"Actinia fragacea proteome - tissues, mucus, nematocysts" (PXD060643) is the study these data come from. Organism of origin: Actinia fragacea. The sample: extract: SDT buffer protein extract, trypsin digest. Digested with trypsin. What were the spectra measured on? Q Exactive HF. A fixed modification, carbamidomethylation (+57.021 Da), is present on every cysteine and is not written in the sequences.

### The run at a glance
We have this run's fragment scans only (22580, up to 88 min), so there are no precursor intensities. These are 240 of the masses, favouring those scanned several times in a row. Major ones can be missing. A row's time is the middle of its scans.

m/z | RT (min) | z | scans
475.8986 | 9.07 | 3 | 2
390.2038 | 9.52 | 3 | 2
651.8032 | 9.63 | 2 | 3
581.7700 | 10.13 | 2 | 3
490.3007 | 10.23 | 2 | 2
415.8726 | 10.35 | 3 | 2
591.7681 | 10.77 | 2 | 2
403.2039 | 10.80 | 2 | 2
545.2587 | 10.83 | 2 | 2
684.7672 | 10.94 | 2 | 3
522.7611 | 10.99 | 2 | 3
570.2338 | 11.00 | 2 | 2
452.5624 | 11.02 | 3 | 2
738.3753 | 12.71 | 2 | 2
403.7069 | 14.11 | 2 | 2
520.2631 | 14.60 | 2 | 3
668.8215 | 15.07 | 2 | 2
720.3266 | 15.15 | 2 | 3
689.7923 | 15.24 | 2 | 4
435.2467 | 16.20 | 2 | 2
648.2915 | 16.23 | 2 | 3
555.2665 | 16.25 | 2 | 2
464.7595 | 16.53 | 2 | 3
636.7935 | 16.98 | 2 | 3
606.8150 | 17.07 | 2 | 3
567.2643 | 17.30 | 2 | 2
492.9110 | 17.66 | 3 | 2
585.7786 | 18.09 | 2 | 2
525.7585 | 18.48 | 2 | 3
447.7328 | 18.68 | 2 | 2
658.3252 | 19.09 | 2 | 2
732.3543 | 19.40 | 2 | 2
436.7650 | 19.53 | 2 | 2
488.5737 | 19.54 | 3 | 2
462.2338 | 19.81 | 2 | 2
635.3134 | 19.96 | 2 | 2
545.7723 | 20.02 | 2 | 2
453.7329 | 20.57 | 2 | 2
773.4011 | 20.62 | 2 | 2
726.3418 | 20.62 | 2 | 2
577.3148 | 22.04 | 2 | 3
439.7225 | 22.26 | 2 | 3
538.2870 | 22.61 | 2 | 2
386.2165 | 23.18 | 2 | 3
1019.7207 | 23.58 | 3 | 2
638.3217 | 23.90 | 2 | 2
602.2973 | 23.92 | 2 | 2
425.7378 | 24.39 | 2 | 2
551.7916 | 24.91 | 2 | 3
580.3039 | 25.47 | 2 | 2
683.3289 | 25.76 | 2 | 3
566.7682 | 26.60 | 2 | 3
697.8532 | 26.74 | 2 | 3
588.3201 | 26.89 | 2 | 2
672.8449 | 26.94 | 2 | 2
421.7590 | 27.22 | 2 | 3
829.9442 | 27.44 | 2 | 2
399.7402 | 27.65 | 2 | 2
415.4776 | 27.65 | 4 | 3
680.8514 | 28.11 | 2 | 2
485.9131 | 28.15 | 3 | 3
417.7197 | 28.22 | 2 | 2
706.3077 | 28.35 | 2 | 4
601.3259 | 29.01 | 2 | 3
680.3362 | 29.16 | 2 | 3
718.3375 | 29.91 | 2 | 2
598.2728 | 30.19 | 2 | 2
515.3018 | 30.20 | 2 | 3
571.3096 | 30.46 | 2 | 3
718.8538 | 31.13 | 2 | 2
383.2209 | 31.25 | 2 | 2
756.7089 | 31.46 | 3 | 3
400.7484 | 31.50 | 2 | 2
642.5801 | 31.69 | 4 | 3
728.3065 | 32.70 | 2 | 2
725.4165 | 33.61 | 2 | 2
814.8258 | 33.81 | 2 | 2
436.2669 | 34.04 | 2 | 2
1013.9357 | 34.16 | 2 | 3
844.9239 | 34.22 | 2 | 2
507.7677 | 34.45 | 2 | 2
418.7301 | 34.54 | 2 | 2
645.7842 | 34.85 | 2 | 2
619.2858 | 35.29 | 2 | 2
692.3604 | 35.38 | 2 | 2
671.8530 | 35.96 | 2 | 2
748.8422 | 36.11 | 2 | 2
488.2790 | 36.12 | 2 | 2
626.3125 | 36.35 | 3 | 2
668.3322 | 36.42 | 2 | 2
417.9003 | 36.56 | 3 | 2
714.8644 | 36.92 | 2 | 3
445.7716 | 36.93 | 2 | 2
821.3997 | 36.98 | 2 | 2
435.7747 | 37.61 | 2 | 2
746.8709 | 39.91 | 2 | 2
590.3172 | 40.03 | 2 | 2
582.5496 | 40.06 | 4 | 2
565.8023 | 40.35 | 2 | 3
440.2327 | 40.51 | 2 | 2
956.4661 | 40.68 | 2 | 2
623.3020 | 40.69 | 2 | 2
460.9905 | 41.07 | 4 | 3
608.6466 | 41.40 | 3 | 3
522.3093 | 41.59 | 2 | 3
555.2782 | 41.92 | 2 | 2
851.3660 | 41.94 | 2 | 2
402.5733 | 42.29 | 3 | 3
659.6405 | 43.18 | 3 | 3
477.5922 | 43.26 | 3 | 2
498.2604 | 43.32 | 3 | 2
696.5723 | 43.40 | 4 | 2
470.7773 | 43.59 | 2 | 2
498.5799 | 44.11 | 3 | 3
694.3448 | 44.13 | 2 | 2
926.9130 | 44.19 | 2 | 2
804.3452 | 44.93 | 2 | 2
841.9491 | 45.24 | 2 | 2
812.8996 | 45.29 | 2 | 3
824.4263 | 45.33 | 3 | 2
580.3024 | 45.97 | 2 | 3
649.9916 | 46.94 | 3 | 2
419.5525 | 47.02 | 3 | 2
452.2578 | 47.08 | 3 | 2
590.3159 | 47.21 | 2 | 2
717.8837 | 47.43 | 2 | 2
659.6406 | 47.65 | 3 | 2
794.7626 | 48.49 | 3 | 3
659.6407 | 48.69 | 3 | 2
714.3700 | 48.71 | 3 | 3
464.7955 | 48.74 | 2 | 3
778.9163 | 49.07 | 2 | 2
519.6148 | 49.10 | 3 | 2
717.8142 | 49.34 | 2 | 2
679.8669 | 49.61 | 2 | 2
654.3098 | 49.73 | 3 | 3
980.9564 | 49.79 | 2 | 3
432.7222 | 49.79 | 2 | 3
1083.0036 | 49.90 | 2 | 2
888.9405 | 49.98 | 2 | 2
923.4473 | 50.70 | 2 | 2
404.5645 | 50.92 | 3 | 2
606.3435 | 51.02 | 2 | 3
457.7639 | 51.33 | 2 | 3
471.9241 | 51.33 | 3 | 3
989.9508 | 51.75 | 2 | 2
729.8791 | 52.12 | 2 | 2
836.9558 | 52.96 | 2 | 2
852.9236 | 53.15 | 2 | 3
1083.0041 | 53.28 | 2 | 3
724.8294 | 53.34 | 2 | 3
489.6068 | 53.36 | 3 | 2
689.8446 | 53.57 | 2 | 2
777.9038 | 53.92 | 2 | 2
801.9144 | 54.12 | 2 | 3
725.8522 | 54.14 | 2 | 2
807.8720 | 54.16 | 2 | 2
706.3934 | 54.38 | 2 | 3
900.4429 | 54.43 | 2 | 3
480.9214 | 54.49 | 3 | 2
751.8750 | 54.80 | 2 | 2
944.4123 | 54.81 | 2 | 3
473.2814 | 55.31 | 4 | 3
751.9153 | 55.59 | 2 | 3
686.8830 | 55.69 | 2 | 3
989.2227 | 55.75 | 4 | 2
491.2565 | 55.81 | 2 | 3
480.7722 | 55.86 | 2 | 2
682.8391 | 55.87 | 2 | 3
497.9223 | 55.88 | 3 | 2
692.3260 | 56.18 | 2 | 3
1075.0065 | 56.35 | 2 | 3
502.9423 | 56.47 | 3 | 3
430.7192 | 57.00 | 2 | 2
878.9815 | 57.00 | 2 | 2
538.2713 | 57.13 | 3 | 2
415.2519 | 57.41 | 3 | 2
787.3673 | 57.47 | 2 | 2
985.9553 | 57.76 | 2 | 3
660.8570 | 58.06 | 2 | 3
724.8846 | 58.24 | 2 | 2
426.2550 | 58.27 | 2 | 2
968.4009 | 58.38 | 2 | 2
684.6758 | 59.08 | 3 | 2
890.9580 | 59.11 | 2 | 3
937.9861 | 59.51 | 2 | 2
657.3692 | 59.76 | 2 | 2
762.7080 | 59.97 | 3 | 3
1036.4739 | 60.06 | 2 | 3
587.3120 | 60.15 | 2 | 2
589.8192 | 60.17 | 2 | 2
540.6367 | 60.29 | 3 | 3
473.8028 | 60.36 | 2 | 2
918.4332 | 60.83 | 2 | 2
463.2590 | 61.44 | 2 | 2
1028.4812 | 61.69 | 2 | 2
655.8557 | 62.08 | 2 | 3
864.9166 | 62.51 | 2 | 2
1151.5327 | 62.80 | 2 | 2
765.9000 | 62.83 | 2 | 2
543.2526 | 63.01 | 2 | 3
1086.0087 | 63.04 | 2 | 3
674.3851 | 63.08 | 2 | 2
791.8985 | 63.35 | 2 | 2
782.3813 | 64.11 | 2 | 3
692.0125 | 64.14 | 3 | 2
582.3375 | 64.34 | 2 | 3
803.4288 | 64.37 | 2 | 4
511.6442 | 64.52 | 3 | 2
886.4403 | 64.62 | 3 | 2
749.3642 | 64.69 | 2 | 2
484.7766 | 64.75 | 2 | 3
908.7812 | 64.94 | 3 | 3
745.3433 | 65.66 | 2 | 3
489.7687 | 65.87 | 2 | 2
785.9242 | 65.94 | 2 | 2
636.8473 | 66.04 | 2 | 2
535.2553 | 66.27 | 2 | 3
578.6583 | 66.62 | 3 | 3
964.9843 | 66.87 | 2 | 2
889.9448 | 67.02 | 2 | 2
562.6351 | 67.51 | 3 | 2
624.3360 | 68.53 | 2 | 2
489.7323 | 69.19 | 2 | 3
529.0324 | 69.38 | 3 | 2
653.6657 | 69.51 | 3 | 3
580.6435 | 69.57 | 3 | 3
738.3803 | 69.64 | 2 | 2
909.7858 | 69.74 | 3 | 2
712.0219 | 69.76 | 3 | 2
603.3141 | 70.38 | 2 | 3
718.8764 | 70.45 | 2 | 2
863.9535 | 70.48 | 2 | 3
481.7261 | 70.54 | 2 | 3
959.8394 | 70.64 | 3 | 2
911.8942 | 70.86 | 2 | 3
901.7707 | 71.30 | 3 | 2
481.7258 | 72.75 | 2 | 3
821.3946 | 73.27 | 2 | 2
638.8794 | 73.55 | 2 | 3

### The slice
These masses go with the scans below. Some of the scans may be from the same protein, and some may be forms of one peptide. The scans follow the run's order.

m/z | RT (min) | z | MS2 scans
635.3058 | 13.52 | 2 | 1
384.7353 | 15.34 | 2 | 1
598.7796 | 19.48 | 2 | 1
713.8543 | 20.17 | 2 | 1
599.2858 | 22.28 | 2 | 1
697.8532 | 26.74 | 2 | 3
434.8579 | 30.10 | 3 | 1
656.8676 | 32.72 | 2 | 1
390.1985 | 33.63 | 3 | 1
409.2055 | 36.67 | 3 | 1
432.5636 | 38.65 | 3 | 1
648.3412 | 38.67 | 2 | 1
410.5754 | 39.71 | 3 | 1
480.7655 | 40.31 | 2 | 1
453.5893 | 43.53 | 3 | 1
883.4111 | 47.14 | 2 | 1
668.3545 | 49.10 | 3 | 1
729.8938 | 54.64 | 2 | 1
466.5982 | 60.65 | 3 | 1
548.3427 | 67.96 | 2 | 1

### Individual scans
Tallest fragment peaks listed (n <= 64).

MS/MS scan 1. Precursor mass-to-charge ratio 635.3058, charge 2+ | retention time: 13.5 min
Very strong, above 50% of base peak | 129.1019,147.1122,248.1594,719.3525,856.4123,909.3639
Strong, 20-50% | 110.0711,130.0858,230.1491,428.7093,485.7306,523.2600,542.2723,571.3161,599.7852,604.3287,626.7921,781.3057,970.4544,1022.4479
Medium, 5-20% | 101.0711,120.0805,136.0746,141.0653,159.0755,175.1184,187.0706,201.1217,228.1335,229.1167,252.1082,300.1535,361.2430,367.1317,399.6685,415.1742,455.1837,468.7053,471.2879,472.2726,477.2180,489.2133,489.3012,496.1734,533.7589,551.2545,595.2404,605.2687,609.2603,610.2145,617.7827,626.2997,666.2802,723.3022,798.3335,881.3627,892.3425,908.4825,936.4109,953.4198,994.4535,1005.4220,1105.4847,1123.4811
Assignment: ADINHDDQLTK
Reliability: firm, 99%
Close rivals: none in contention
From: Reticulocalbin-3 (LOC116296008, A0A6P8HWS6, Actinia tenebrosa)
Assignments: y(2) 248.1594 | y(1) 147.1122 | y(1)-H2O 129.1019 | b(8) 909.3639 | y(7) 856.4123 | y(6) 719.3525 | y(8)++ 485.7306 | y(9)++ 542.2723 | y(1)-NH3 130.0858 | y(8) 970.4544 | y(7)++ 428.7093 | parent-NH3++ 626.7921 | b(7) 781.3057 | b(9) 1022.4479 | imm(H) 110.0711 | y(5) 604.3287 | y(2)-H2O 230.1491 | a(5) 523.2600 | y(10)++ 599.7852 | y(4) 489.3012 | b(6) 666.2802 | b(2) 187.0706 | b(3) 300.1535 | y(9)-NH3++ 533.7589 | y(3) 361.2430 | y(8)-NH3++ 477.2180 | imm(Q) 101.0711 | b(5) 551.2545 | internal IN 228.1335 | b(10)-H2O 1105.4847 | internal NH 252.1082 | parent-H2O++ 626.2997 | a(2) 159.0755 | b(8)-NH3 892.3425 | b(9)-NH3 1005.4220 | a(9) 994.4535 | y(4)-H2O 471.2879 | y(4)-NH3 472.2726 | internal DI-CO 201.1217 | b(8)++ 455.1837 | y(8)-NH3 953.4198 | internal DI 229.1167 | internal HDDQ 496.1734 | internal NHD 367.1317

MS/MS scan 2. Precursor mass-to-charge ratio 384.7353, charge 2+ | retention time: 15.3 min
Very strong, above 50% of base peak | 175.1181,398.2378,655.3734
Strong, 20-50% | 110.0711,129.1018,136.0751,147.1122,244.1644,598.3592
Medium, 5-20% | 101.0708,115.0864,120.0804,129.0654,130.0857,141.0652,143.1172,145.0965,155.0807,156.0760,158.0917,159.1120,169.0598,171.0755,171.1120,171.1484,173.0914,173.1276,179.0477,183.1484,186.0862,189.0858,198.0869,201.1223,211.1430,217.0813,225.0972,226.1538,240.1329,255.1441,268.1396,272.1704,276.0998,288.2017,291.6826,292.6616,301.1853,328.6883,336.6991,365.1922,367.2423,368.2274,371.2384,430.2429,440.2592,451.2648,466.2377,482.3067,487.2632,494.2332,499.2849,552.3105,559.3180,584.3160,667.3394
Assignment: IGVTPGPK
Reliability: firm, 99%
Close rivals: none in contention
From: Glutamate-rich protein 3-like isoform X4 (LOC116299761, A0A6P8I8F9, Actinia tenebrosa)
Assignments: y(7) 655.3734 | y(4) 398.2378 | y(1)-H2O 129.1018 | y(1) 147.1122 | y(6) 598.3592 | y(2) 244.1644 | y(5) 499.2849 | b(2) 171.1120 | y(1)-NH3 130.0857 | a(2) 143.1172 | y(3) 301.1853 | y(2)-H2O 226.1538

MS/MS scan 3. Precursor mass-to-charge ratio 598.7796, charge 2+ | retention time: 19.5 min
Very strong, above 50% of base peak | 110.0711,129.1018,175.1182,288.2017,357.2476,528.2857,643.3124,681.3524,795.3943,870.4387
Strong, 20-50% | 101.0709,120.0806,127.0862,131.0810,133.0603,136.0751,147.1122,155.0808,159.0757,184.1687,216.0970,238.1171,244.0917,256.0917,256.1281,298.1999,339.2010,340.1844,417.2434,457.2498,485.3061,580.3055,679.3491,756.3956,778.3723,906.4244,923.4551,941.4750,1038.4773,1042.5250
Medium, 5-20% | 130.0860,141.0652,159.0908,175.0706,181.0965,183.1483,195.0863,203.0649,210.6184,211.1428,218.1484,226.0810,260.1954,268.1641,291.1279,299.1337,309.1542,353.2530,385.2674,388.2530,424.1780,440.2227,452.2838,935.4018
Assignment: ASDQNTYELR
Reliability: firm, 99%
Close rivals: none in contention
From: Large ribosomal subunit protein eL22 (LOC116301760, A0A6P8IIW2, Actinia tenebrosa)
Assignments: y(6) 795.3943 | y(1) 175.1182 | y(5) 681.3524 | y(2) 288.2017 | y(4) 580.3055 | b(2) 159.0757 | y(3) 417.2434 | y(8) 1038.4773 | y(7)-NH3 906.4244 | a(2) 131.0810 | y(7) 923.4551 | imm(Y) 136.0751 | imm(Q) 101.0709 | y(6)-NH3 778.3723 | b(3)-H2O 256.0917 | b(2)-H2O 141.0652

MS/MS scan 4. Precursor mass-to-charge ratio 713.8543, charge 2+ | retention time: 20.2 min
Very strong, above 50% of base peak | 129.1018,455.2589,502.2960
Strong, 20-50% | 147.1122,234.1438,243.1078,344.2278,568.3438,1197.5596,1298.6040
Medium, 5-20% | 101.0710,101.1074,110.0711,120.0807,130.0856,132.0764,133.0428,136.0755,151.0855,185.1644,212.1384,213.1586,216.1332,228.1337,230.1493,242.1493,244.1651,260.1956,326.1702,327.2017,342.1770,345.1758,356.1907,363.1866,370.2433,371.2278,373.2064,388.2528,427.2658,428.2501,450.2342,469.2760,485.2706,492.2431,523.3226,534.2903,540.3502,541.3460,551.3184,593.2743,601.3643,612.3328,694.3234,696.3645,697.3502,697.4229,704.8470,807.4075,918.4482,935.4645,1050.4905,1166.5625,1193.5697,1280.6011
Assignment: KTFDQLTTEESK
Reliability: firm, 99%
Close rivals: none in contention
From: Reticulocalbin-3 (LOC116296008, A0A6P8HWS6, Actinia tenebrosa)
Assignments: y(1)-H2O 129.1018 | y(2) 234.1438 | y(10) 1197.5596 | y(11) 1298.6040 | y(1) 147.1122 | y(6) 694.3234 | y(9) 1050.4905 | parent-H2O++ 704.8470 | b(4) 492.2431 | y(5) 593.2743 | y(1)-NH3 130.0856 | y(8) 935.4645 | y(3) 363.1866 | b(2) 230.1493 | a(1) 101.1074 | y(7) 807.4075 | imm(Q) 101.0710 | b(10) 1193.5697 | b(11) 1280.6011 | y(2)-H2O 216.1332 | y(3)-H2O 345.1758 | b(2)-H2O 212.1384 | b(8)-NH3 918.4482 | imm(F) 120.0807

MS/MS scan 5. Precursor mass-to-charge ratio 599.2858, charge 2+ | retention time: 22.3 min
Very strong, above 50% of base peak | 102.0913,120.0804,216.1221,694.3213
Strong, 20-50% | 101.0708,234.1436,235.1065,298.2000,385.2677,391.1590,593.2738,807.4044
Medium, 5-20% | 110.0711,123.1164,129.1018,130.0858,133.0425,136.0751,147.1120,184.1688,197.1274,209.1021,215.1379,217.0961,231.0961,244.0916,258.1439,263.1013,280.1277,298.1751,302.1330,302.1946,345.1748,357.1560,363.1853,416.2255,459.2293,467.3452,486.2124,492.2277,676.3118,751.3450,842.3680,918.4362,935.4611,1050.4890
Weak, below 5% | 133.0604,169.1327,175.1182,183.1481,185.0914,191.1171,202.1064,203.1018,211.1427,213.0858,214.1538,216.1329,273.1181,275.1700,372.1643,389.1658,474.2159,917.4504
Compared with scan 4, the neutral mass is about 229.14 Da lighter. Recurring here: that scan's y(1), y(2), y(3), y(5), y(6), y(7), y(8) and y(9). Moved by the same mass: that scan's b(4) to 263.1013 (b(2) here).
Assignment: FDQLTTEESK
Reliability: firm, 99%
Close rivals: none in contention
From: Reticulocalbin-3 (LOC116296008, A0A6P8HWS6, Actinia tenebrosa)
Assignments: imm(F) 120.0804 | y(6) 694.3213 | imm(Q) 101.0708 | y(7) 807.4044 | y(2) 234.1436 | a(2) 235.1065 | y(5) 593.2738 | b(3) 391.1590 | b(2) 263.1013 | y(1)-H2O 129.1018 | internal LT 215.1379 | y(9) 1050.4890 | y(8)-NH3 918.4362 | y(1) 147.1120 | y(8)-H2O++ 459.2293 | y(4) 492.2277 | internal DQ 244.0916 | y(3) 363.1853 | y(3)-H2O 345.1748 | y(8) 935.4611 | y(1)-NH3 130.0858 | internal LT-H2O 197.1274 | internal TE 231.0961 | y(6)-H2O 676.3118 | internal TT-H2O 185.0914 | y(4)-H2O 474.2159 | y(8)-H2O 917.4504 | y(2)-H2O 216.1329 | internal TE-H2O 213.0858 | internal TT 203.1018

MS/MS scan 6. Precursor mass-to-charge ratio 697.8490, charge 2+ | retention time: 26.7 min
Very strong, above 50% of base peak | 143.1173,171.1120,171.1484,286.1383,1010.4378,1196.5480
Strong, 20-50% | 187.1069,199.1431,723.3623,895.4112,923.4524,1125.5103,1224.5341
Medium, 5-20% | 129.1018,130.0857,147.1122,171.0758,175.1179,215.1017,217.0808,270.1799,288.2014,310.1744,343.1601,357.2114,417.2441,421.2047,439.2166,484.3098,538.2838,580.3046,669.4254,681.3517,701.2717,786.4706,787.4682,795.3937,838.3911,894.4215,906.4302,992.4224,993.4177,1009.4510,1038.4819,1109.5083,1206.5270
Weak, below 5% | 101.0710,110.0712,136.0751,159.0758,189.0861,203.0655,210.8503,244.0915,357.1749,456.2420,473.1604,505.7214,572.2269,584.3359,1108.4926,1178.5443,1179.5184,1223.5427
Against scan 3, this peptide measures about 198.14 Da heavier. Shared peaks include that scan's y(1), y(2), y(3), y(4), y(5), y(6), y(7) and y(8). Moved by the same mass: that scan's b(2) to 357.2114 (b(4) here).
Assignment: VVASDQNTYELR
Reliability: firm, 99%
Close rivals: none in contention
From: Large ribosomal subunit protein eL22 (LOC116301760, A0A6P8IIW2, Actinia tenebrosa)
Assignments: y(10) 1196.5480 | a(2) 171.1484 | b(2) 199.1431 | y(9) 1125.5103 | y(7) 923.4524 | y(6) 795.3937 | y(8) 1038.4819 | b(4) 357.2114 | y(2) 288.2014 | y(5) 681.3517 | b(3) 270.1799 | y(1) 175.1179 | y(4) 580.3046 | y(3) 417.2441 | y(7)-NH3 906.4302 | imm(Y) 136.0751 | y(10)-H2O 1178.5443 | y(10)-NH3 1179.5184 | y(9)-NH3 1108.4926 | imm(Q) 101.0710

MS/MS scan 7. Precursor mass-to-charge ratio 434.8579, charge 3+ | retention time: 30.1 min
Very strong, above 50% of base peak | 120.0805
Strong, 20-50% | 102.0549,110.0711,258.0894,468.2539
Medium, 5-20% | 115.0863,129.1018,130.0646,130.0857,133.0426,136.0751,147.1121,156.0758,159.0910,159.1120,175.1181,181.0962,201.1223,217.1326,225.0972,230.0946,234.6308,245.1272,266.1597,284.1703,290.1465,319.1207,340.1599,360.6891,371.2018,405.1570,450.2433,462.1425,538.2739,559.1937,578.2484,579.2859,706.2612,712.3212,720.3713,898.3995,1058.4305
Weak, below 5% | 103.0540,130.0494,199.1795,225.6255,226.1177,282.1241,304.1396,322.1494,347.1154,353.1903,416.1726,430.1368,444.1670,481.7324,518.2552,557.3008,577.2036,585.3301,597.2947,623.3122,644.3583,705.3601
Assignment: unidentified

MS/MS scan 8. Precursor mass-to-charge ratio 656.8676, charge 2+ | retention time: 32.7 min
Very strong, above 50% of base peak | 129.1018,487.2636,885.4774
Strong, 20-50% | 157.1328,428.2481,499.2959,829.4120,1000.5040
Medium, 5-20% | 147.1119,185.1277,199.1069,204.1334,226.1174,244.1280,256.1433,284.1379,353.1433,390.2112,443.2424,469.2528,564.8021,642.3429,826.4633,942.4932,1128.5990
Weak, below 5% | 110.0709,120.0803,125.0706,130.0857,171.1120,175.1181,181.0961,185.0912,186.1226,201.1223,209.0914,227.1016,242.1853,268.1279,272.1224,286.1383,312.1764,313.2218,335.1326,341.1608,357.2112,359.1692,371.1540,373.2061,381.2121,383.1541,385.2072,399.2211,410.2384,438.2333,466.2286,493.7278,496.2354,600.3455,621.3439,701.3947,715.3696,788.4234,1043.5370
Assignment: unassigned

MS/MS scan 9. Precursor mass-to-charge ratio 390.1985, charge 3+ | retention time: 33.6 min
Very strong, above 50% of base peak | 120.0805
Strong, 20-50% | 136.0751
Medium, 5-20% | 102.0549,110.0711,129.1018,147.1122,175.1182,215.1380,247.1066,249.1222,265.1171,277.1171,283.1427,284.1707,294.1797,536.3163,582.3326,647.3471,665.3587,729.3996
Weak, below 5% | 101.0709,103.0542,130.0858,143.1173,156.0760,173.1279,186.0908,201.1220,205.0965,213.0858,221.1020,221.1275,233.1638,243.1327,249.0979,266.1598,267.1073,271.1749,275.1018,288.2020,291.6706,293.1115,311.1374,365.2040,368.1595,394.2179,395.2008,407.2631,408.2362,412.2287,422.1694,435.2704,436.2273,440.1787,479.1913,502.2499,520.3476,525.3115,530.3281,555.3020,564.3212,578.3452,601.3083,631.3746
Assignment: FEYFGIQHK
Reliability: firm, 99%
Close rivals: none in contention
From: Uncharacterized protein LOC116289070 (LOC116289070, A0A6P8H8J2, Actinia tenebrosa)
Assignments: imm(F) 120.0805 | imm(Y) 136.0751 | y(5) 582.3326 | a(2) 249.1222 | internal EY-CO 265.1171 | y(6) 729.3996 | internal YF-CO 283.1427 | y(2) 284.1707 | y(1) 147.1122 | b(2) 277.1171 | y(1)-H2O 129.1018 | imm(E) 102.0549 | imm(H) 110.0711 | y(3)-H2O 394.2179 | y(3)-NH3 395.2008 | y(6)++ 365.2040 | y(2)-H2O 266.1598 | y(1)-NH3 130.0858 | y(3) 412.2287 | y(4) 525.3115 | internal EY 293.1115 | y(8)-H2O++ 502.2499 | internal GIQH 436.2273 | b(3)-H2O 422.1694 | imm(Q) 101.0709 | b(3) 440.1787 | internal YF 311.1374 | internal YFG 368.1595 | internal FG 205.0965 | y(5)++ 291.6706 | internal EY-H2O 275.1018

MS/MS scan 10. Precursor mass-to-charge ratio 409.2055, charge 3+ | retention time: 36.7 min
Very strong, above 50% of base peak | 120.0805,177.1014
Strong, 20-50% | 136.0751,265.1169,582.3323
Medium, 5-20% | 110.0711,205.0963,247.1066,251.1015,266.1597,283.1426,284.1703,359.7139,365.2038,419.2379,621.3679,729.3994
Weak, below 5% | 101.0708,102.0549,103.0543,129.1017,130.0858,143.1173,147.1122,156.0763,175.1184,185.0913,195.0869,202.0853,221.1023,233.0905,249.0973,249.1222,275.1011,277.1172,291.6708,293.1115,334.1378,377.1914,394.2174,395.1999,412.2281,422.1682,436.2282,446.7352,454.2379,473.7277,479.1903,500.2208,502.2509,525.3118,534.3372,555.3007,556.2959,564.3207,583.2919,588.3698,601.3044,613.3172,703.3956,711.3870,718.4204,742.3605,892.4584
Against scan 9, the neutral mass is about 57.02 Da heavier. Recurring here: scan 9's y(1), y(2), y(3), y(4), y(5), y(5)++, y(6) and y(6)++. Shifted by that mass: that scan's b(2) to 334.1378 (b(3) here).
Assignment: GFEYFGIQHK
Reliability: firm, 99%
Close rivals: none in contention
From: Uncharacterized protein LOC116289070 (LOC116289070, A0A6P8H8J2, Actinia tenebrosa)
Assignments: imm(F) 120.0805 | a(2) 177.1014 | imm(Y) 136.0751 | y(5) 582.3323 | internal EY-CO 265.1169 | y(6) 729.3994 | y(2) 284.1703 | b(2) 205.0963 | y(6)++ 365.2038 | imm(H) 110.0711 | y(2)-H2O 266.1597 | y(3)-H2O 394.2174 | y(3)-NH3 395.1999 | imm(E) 102.0549 | y(1) 147.1122 | internal EY 293.1115 | y(3) 412.2281 | y(8)-H2O++ 502.2509 | internal FE-CO 249.1222 | y(1)-NH3 130.0858 | y(4) 525.3118 | y(1)-H2O 129.1017 | internal GIQH 436.2282 | internal FE 277.1172 | y(7)++ 446.7352 | b(4)-H2O 479.1903 | internal EY-H2O 275.1011 | y(5)++ 291.6708 | imm(Q) 101.0708 | b(3) 334.1378 | y(7) 892.4584

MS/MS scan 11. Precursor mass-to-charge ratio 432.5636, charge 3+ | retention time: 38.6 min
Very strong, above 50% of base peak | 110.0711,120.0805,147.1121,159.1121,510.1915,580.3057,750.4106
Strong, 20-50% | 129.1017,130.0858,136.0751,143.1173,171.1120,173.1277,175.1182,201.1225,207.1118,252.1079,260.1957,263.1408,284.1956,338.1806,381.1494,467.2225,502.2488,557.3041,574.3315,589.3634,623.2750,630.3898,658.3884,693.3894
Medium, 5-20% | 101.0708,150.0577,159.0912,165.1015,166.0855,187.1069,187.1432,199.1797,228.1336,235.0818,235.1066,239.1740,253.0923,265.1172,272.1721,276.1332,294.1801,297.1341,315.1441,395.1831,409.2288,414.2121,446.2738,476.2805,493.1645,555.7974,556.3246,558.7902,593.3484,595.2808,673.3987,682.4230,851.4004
Assignment: NHEELVQWIK
Reliability: firm, 99%
Close rivals: none in contention
From: Reticulocalbin-3 (LOC116296008, A0A6P8HWS6, Actinia tenebrosa)
Assignments: b(4) 510.1915 | y(1) 147.1121 | imm(H) 110.0711 | b(5) 623.2750 | b(2) 252.1079 | y(1)-H2O 129.1017 | y(4)-NH3 557.3041 | y(4) 574.3315 | y(1)-NH3 130.0858 | y(2) 260.1957 | b(3) 381.1494 | y(4)-H2O 556.3246 | y(3) 446.2738 | imm(W) 159.0912 | imm(Q) 101.0708 | b(4)-NH3 493.1645 | b(2)-NH3 235.0818 | a(5) 595.2808 | y(5) 673.3987 | internal VQW 414.2121

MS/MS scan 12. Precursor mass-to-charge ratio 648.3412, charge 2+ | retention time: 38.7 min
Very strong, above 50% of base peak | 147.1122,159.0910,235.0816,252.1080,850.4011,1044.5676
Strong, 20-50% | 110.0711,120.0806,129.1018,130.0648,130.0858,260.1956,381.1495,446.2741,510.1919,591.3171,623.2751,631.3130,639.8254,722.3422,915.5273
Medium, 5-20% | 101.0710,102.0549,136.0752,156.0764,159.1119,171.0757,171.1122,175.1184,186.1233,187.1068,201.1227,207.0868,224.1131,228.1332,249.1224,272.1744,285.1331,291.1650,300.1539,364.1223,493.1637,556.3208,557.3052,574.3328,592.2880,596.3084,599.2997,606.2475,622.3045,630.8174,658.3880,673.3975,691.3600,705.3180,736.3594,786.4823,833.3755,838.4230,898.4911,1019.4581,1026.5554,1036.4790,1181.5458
Same neutral mass as scan 11, at another charge and at about the same time. Shared peaks include scan 11's b(3), b(4), b(5), y(1), y(2), y(3), y(4) and y(5).
Assignment: NHEELVQWIK
Reliability: firm, 99%
Close rivals: none in contention
From: Reticulocalbin-3 (LOC116296008, A0A6P8HWS6, Actinia tenebrosa)
Assignments: b(2) 252.1080 | imm(W) 159.0910 | b(2)-NH3 235.0816 | y(1) 147.1122 | y(8) 1044.5676 | b(7) 850.4011 | y(1)-H2O 129.1018 | b(6) 722.3422 | imm(H) 110.0711 | b(5) 623.2751 | y(2) 260.1956 | y(9)++ 591.3171 | y(1)-NH3 130.0858 | y(3) 446.2741 | y(7) 915.5273 | b(3) 381.1495 | parent-NH3++ 639.8254 | b(4) 510.1919 | y(4) 574.3328 | imm(Q) 101.0710 | b(8) 1036.4790 | a(2) 224.1131 | b(7)-NH3 833.3755 | y(5) 673.3975 | b(8)-NH3 1019.4581 | y(6) 786.4823 | b(4)-NH3 493.1637 | b(3)-NH3 364.1223 | internal VQ 228.1332 | b(5)-NH3 606.2475 | imm(E) 102.0549 | b(6)-NH3 705.3180 | y(4)-NH3 557.3052 | y(7)-NH3 898.4911 | y(4)-H2O 556.3208 | y(8)-H2O 1026.5554

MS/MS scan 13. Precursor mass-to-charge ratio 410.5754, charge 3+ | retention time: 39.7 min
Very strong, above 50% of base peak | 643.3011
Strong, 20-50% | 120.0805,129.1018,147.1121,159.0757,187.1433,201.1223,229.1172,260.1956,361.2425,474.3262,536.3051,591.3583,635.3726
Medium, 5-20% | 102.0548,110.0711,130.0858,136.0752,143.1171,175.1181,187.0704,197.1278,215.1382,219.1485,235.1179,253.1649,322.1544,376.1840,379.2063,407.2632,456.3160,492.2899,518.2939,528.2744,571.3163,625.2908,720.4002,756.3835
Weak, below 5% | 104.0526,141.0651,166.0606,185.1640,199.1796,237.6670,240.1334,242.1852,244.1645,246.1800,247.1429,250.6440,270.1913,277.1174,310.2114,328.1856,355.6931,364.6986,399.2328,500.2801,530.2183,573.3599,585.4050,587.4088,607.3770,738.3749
Assignment: LREEDILTLK
Reliability: firm, 99%
Close rivals: none in contention
From: Uncharacterized protein LOC116304714 (LOC116304714, A0A6P8ITV1, Actinia tenebrosa)
Assignments: b(5) 643.3011 | y(1) 147.1121 | y(4) 474.3262 | y(3) 361.2425 | y(2) 260.1956 | internal LT-CO 187.1433 | internal DI-CO 201.1223 | internal DI 229.1172 | y(1)-H2O 129.1018 | y(1)-NH3 130.0858 | b(6) 756.3835 | b(4) 528.2744 | internal LT 215.1382 | b(2)-NH3 253.1649 | y(4)-H2O 456.3160 | b(5)-H2O 625.2908 | imm(E) 102.0548 | b(5)++ 322.1544 | internal LT-H2O 197.1278 | b(2) 270.1913 | y(5) 587.4088 | y(2)-H2O 242.1852 | internal REED 530.2183 | b(3) 399.2328 | a(4) 500.2801 | b(6)-H2O 738.3749 | y(4)++ 237.6670

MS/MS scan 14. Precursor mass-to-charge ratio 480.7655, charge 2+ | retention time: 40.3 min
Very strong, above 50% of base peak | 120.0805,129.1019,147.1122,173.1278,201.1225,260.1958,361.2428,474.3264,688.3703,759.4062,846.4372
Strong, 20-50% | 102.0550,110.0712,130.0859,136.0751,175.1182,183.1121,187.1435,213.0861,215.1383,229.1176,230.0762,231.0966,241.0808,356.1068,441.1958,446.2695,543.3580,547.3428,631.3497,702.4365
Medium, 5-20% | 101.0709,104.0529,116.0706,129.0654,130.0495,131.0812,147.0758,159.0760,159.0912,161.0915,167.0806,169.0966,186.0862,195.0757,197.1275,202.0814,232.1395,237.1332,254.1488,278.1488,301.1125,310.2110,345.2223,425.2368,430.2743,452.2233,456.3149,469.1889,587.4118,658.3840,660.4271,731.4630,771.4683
Compared with scan 13, this peptide measures about 269.19 Da lighter. The peaks in common include scan 13's y(1), y(2), y(3), y(4) and y(5).
Assignment: EEDILTLK
Reliability: firm, 99%
Close rivals: none in contention
From: Uncharacterized protein LOC116304714 (LOC116304714, A0A6P8ITV1, Actinia tenebrosa)
Assignments: y(1) 147.1122 | y(4) 474.3264 | y(1)-H2O 129.1019 | y(3) 361.2428 | y(2) 260.1958 | y(6) 702.4365 | b(2)-H2O 241.0808 | y(1)-NH3 130.0859 | a(2) 231.0966 | b(3)-H2O 356.1068 | a(1) 102.0550 | y(4)-H2O 456.3149 | b(4)-H2O 469.1889 | y(5) 587.4118

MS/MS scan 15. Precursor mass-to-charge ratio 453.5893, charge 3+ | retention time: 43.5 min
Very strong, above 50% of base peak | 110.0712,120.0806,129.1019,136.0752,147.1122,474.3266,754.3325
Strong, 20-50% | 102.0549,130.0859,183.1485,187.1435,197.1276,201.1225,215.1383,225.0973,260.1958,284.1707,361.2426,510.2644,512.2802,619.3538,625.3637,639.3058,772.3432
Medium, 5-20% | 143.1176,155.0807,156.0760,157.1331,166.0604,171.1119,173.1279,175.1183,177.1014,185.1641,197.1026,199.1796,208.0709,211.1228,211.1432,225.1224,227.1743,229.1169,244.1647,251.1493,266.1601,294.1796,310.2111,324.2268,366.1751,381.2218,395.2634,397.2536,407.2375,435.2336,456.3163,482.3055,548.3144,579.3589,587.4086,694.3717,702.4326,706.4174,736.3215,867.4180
Against scan 13, this peptide measures about 129.04 Da heavier. Shared peaks include that scan's y(1), y(2), y(3), y(4) and y(5). Moved by the same mass: that scan's b(5) to 772.3432 (b(6) here).
Assignment: ELREEDILTLK
Reliability: firm, 99%
Close rivals: none in contention
From: Uncharacterized protein LOC116304714 (LOC116304714, A0A6P8ITV1, Actinia tenebrosa)
Assignments: b(6)-H2O 754.3325 | y(1) 147.1122 | y(4) 474.3266 | y(1)-H2O 129.1019 | y(3) 361.2426 | y(1)-NH3 130.0859 | b(6) 772.3432 | y(2) 260.1958 | a(1) 102.0549 | a(2) 215.1383 | b(5)-H2O 639.3058 | b(4)-H2O 510.2644 | y(4)-H2O 456.3163 | b(7)-H2O 867.4180 | b(3)-H2O 381.2218 | b(2)-H2O 225.1224 | y(5) 587.4086 | y(7)-H2O++ 407.2375 | y(6) 702.4326

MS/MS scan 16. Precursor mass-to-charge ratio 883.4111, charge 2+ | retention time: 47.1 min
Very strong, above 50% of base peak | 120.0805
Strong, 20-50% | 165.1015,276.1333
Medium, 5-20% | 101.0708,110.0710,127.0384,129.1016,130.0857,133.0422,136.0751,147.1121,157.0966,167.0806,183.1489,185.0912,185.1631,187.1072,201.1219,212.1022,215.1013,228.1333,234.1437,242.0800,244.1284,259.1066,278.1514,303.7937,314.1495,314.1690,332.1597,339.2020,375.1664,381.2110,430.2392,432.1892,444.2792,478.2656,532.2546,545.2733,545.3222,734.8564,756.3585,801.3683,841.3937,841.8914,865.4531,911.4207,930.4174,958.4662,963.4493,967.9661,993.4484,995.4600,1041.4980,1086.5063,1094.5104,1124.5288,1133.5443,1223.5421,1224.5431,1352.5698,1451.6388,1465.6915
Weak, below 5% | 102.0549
Assignment: DVVVEETMEDIDKDK selected as M+1
Reliability: firm, 99%
Close rivals: none in contention
From: Reticulocalbin-3 (LOC116296008, A0A6P8HWS6, Actinia tenebrosa)
Assignments: y(1)-H2O 129.1016 | y(1) 147.1121 | b(3) 314.1690 | b(2) 215.1013 | y(10) iso1 1224.5431 | y(10) 1223.5421 | y(9) 1094.5104 | y(12) 1451.6388 | y(11) 1352.5698 | y(8) 993.4484 | a(2) 187.1072 | y(1)-NH3 130.0857 | y(2)-H2O 244.1284 | imm(E) 102.0549

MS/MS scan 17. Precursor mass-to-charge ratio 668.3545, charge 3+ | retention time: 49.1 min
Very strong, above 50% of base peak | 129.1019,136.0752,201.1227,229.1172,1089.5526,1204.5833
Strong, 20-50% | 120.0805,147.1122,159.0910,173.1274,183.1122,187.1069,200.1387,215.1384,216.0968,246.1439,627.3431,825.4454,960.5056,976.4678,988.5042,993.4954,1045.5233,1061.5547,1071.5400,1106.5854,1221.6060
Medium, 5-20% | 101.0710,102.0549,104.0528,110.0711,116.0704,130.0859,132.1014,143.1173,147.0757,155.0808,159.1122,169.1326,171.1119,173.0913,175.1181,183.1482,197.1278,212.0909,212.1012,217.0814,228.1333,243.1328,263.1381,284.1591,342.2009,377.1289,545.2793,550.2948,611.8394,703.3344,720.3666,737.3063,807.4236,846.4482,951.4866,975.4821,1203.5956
Assignment: no reliable match

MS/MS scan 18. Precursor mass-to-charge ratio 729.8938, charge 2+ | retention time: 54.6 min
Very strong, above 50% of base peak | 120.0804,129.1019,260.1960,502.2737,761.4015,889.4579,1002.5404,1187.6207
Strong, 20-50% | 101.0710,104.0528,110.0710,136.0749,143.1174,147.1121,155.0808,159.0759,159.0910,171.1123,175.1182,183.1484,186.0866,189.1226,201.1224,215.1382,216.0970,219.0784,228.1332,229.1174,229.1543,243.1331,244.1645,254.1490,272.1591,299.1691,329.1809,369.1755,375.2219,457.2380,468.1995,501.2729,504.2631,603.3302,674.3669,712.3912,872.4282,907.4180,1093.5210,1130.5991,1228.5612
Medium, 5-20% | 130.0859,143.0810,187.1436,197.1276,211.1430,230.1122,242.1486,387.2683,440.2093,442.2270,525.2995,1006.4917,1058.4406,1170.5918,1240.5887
Assignment: TGLGQLQSAVEDIK
Reliability: firm, 99%
Close rivals: none in contention
From: Exocyst complex component 3-like (LOC116305370, A0A6P8IVJ4, Actinia tenebrosa)
Assignments: y(9) 1002.5404 | y(7) 761.4015 | y(11) 1187.6207 | y(8) 889.4579 | y(2) 260.1960 | y(1)-H2O 129.1019 | y(1) 147.1121 | internal LGQ 299.1691 | y(8)-NH3 872.4282 | b(2) 159.0759 | imm(Q) 101.0710 | internal GL 171.1123 | y(4) 504.2631 | b(3) 272.1591 | internal VE-CO 201.1224 | internal GL-CO 143.1174 | internal GQ 186.0866 | a(3) 244.1645 | y(5) 603.3302 | y(3) 375.2219 | y(10) 1130.5991 | b(3)-H2O 254.1490 | internal VE 229.1174 | b(4) 329.1809 | internal QS 216.0970 | internal GLG 228.1332 | b(5) 457.2380 | y(6) 674.3669 | y(1)-NH3 130.0859 | b(5)-NH3 440.2093 | y(11)-NH3 1170.5918 | internal QL 242.1486

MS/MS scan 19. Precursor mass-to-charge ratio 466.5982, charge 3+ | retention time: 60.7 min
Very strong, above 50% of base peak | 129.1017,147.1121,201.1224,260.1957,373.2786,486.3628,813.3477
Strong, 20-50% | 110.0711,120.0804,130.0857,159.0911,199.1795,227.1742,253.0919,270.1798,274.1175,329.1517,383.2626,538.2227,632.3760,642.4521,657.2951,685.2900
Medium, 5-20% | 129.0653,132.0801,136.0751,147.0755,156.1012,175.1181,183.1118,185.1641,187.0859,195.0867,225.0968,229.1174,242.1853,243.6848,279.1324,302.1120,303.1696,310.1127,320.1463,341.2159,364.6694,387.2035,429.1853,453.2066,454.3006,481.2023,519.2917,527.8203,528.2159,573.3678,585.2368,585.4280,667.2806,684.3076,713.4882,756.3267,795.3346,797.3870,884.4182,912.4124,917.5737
Assignment: DLDHGFAGVILIK
Reliability: firm, 99%
Close rivals: none in contention
From: F-actin-capping protein subunit beta (LOC116303685, A0A6P8IPY4, Actinia tenebrosa)
Assignments: a(2) 201.1224 | y(1) 147.1121 | y(4) 486.3628 | y(3) 373.2786 | y(2) 260.1957 | b(8) 813.3477 | y(1)-H2O 129.1017 | imm(F) 120.0804 | b(6) 685.2900 | y(6) 642.4521 | b(5) 538.2227 | internal IL 227.1742 | y(1)-NH3 130.0857 | internal IL-CO 199.1795 | internal GVI 270.1798 | internal DH 253.0919 | a(6) 657.2951 | imm(H) 110.0711 | internal GVIL 383.2626 | b(9) 912.4124 | y(7) 713.4882 | b(7) 756.3267 | y(5) 585.4280 | y(9) 917.5737 | y(2)-H2O 242.1853 | b(2) 229.1174 | internal DHG 310.1127 | internal DH-CO 225.0968 | b(4) 481.2023 | a(4) 453.2066 | y(4)++ 243.6848 | internal AGVI 341.2159 | y(10)++ 527.8203 | b(6)-H2O 667.2806 | b(8)-H2O 795.3346 | internal HG 195.0867 | a(9) 884.4182 | internal AG 129.0653

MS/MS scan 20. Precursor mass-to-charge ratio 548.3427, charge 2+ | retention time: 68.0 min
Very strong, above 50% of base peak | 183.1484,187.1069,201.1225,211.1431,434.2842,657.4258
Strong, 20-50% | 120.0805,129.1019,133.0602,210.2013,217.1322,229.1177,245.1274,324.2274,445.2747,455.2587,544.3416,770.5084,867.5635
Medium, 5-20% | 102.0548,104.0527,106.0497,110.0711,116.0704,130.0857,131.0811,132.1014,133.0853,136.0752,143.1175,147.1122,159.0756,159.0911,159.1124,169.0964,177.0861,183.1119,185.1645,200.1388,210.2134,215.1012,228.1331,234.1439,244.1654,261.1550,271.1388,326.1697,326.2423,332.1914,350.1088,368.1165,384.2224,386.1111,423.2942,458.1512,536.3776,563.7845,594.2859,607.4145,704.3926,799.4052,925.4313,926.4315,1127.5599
Assignment: DLPLLVLANK
Reliability: firm, 99%
Close rivals: none in contention
From: ADP-ribosylation factor-like protein 15 (LOC116296799, A0A6P8HZP5, Actinia tenebrosa)
Assignments: a(2) 201.1225 | y(6) 657.4258 | y(8)++ 434.2842 | y(8) 867.5635 | y(1)-H2O 129.1019 | y(5) 544.3416 | y(4) 445.2747 | y(7) 770.5084 | internal LPL 324.2274 | b(2) 229.1177 | y(1) 147.1122 | y(3) 332.1914 | internal PLLV 423.2942 | y(2) 261.1550 | y(1)-NH3 130.0857 | internal PLLVL 536.3776 | b(3) 326.1697 | internal LLV 326.2423 | internal PLLVLA 607.4145

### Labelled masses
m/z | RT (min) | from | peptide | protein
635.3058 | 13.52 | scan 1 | ADINHDDQLTK | Reticulocalbin-3 (A0A6P8HWS6)
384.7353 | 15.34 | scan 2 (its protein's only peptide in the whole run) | IGVTPGPK | Glutamate-rich protein 3-like isoform X4 (A0A6P8I8F9) (rests on one peptide)
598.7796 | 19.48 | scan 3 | ASDQNTYELR | Large ribosomal subunit protein eL22 (A0A6P8IIW2)
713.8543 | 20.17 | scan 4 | KTFDQLTTEESK | Reticulocalbin-3 (A0A6P8HWS6)
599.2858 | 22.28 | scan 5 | FDQLTTEESK | Reticulocalbin-3 (A0A6P8HWS6)
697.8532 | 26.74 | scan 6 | VVASDQNTYELR | Large ribosomal subunit protein eL22 (A0A6P8IIW2)
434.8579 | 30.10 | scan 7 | not assigned | -
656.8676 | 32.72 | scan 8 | not assigned | -
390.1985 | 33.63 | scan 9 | FEYFGIQHK | Uncharacterized protein LOC116289070 (A0A6P8H8J2)
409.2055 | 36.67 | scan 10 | GFEYFGIQHK | Uncharacterized protein LOC116289070 (A0A6P8H8J2)
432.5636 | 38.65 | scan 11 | NHEELVQWIK | Reticulocalbin-3 (A0A6P8HWS6)
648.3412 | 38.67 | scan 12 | NHEELVQWIK | Reticulocalbin-3 (A0A6P8HWS6)
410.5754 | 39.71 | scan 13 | LREEDILTLK | Uncharacterized protein LOC116304714 (A0A6P8ITV1)
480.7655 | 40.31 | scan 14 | EEDILTLK | Uncharacterized protein LOC116304714 (A0A6P8ITV1)
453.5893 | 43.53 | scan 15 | ELREEDILTLK | Uncharacterized protein LOC116304714 (A0A6P8ITV1)
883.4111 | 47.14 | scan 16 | DVVVEETMEDIDKDK selected as M+1 | Reticulocalbin-3 (A0A6P8HWS6)
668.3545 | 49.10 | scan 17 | not assigned | -
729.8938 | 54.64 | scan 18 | TGLGQLQSAVEDIK | Exocyst complex component 3-like (A0A6P8IVJ4)
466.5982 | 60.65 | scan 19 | DLDHGFAGVILIK | F-actin-capping protein subunit beta (A0A6P8IPY4)
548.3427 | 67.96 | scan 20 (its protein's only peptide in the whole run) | DLPLLVLANK | ADP-ribosylation factor-like protein 15 (A0A6P8HZP5) (rests on one peptide)

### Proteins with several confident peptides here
- Scans 1, 4, 5, 11, 12 and 16: 5 peptides of Reticulocalbin-3 (LOC116296008, A0A6P8HWS6, Actinia tenebrosa). These scans cover residues 62-73, 92-101, 181-191 and 208-222 of its 337 residues.
- Scans 3 and 6: 2 peptides of Large ribosomal subunit protein eL22 (LOC116301760, A0A6P8IIW2, Actinia tenebrosa). These scans cover residues 98-109 of its 126 residues.
- Scans 9 and 10: 2 peptides of Uncharacterized protein LOC116289070 (LOC116289070, A0A6P8H8J2, Actinia tenebrosa). These scans cover residues 172-181 of its 265 residues.
- Scans 13, 14 and 15: 3 peptides of Uncharacterized protein LOC116304714 (LOC116304714, A0A6P8ITV1, Actinia tenebrosa). These scans cover residues 408-418 of its 453 residues.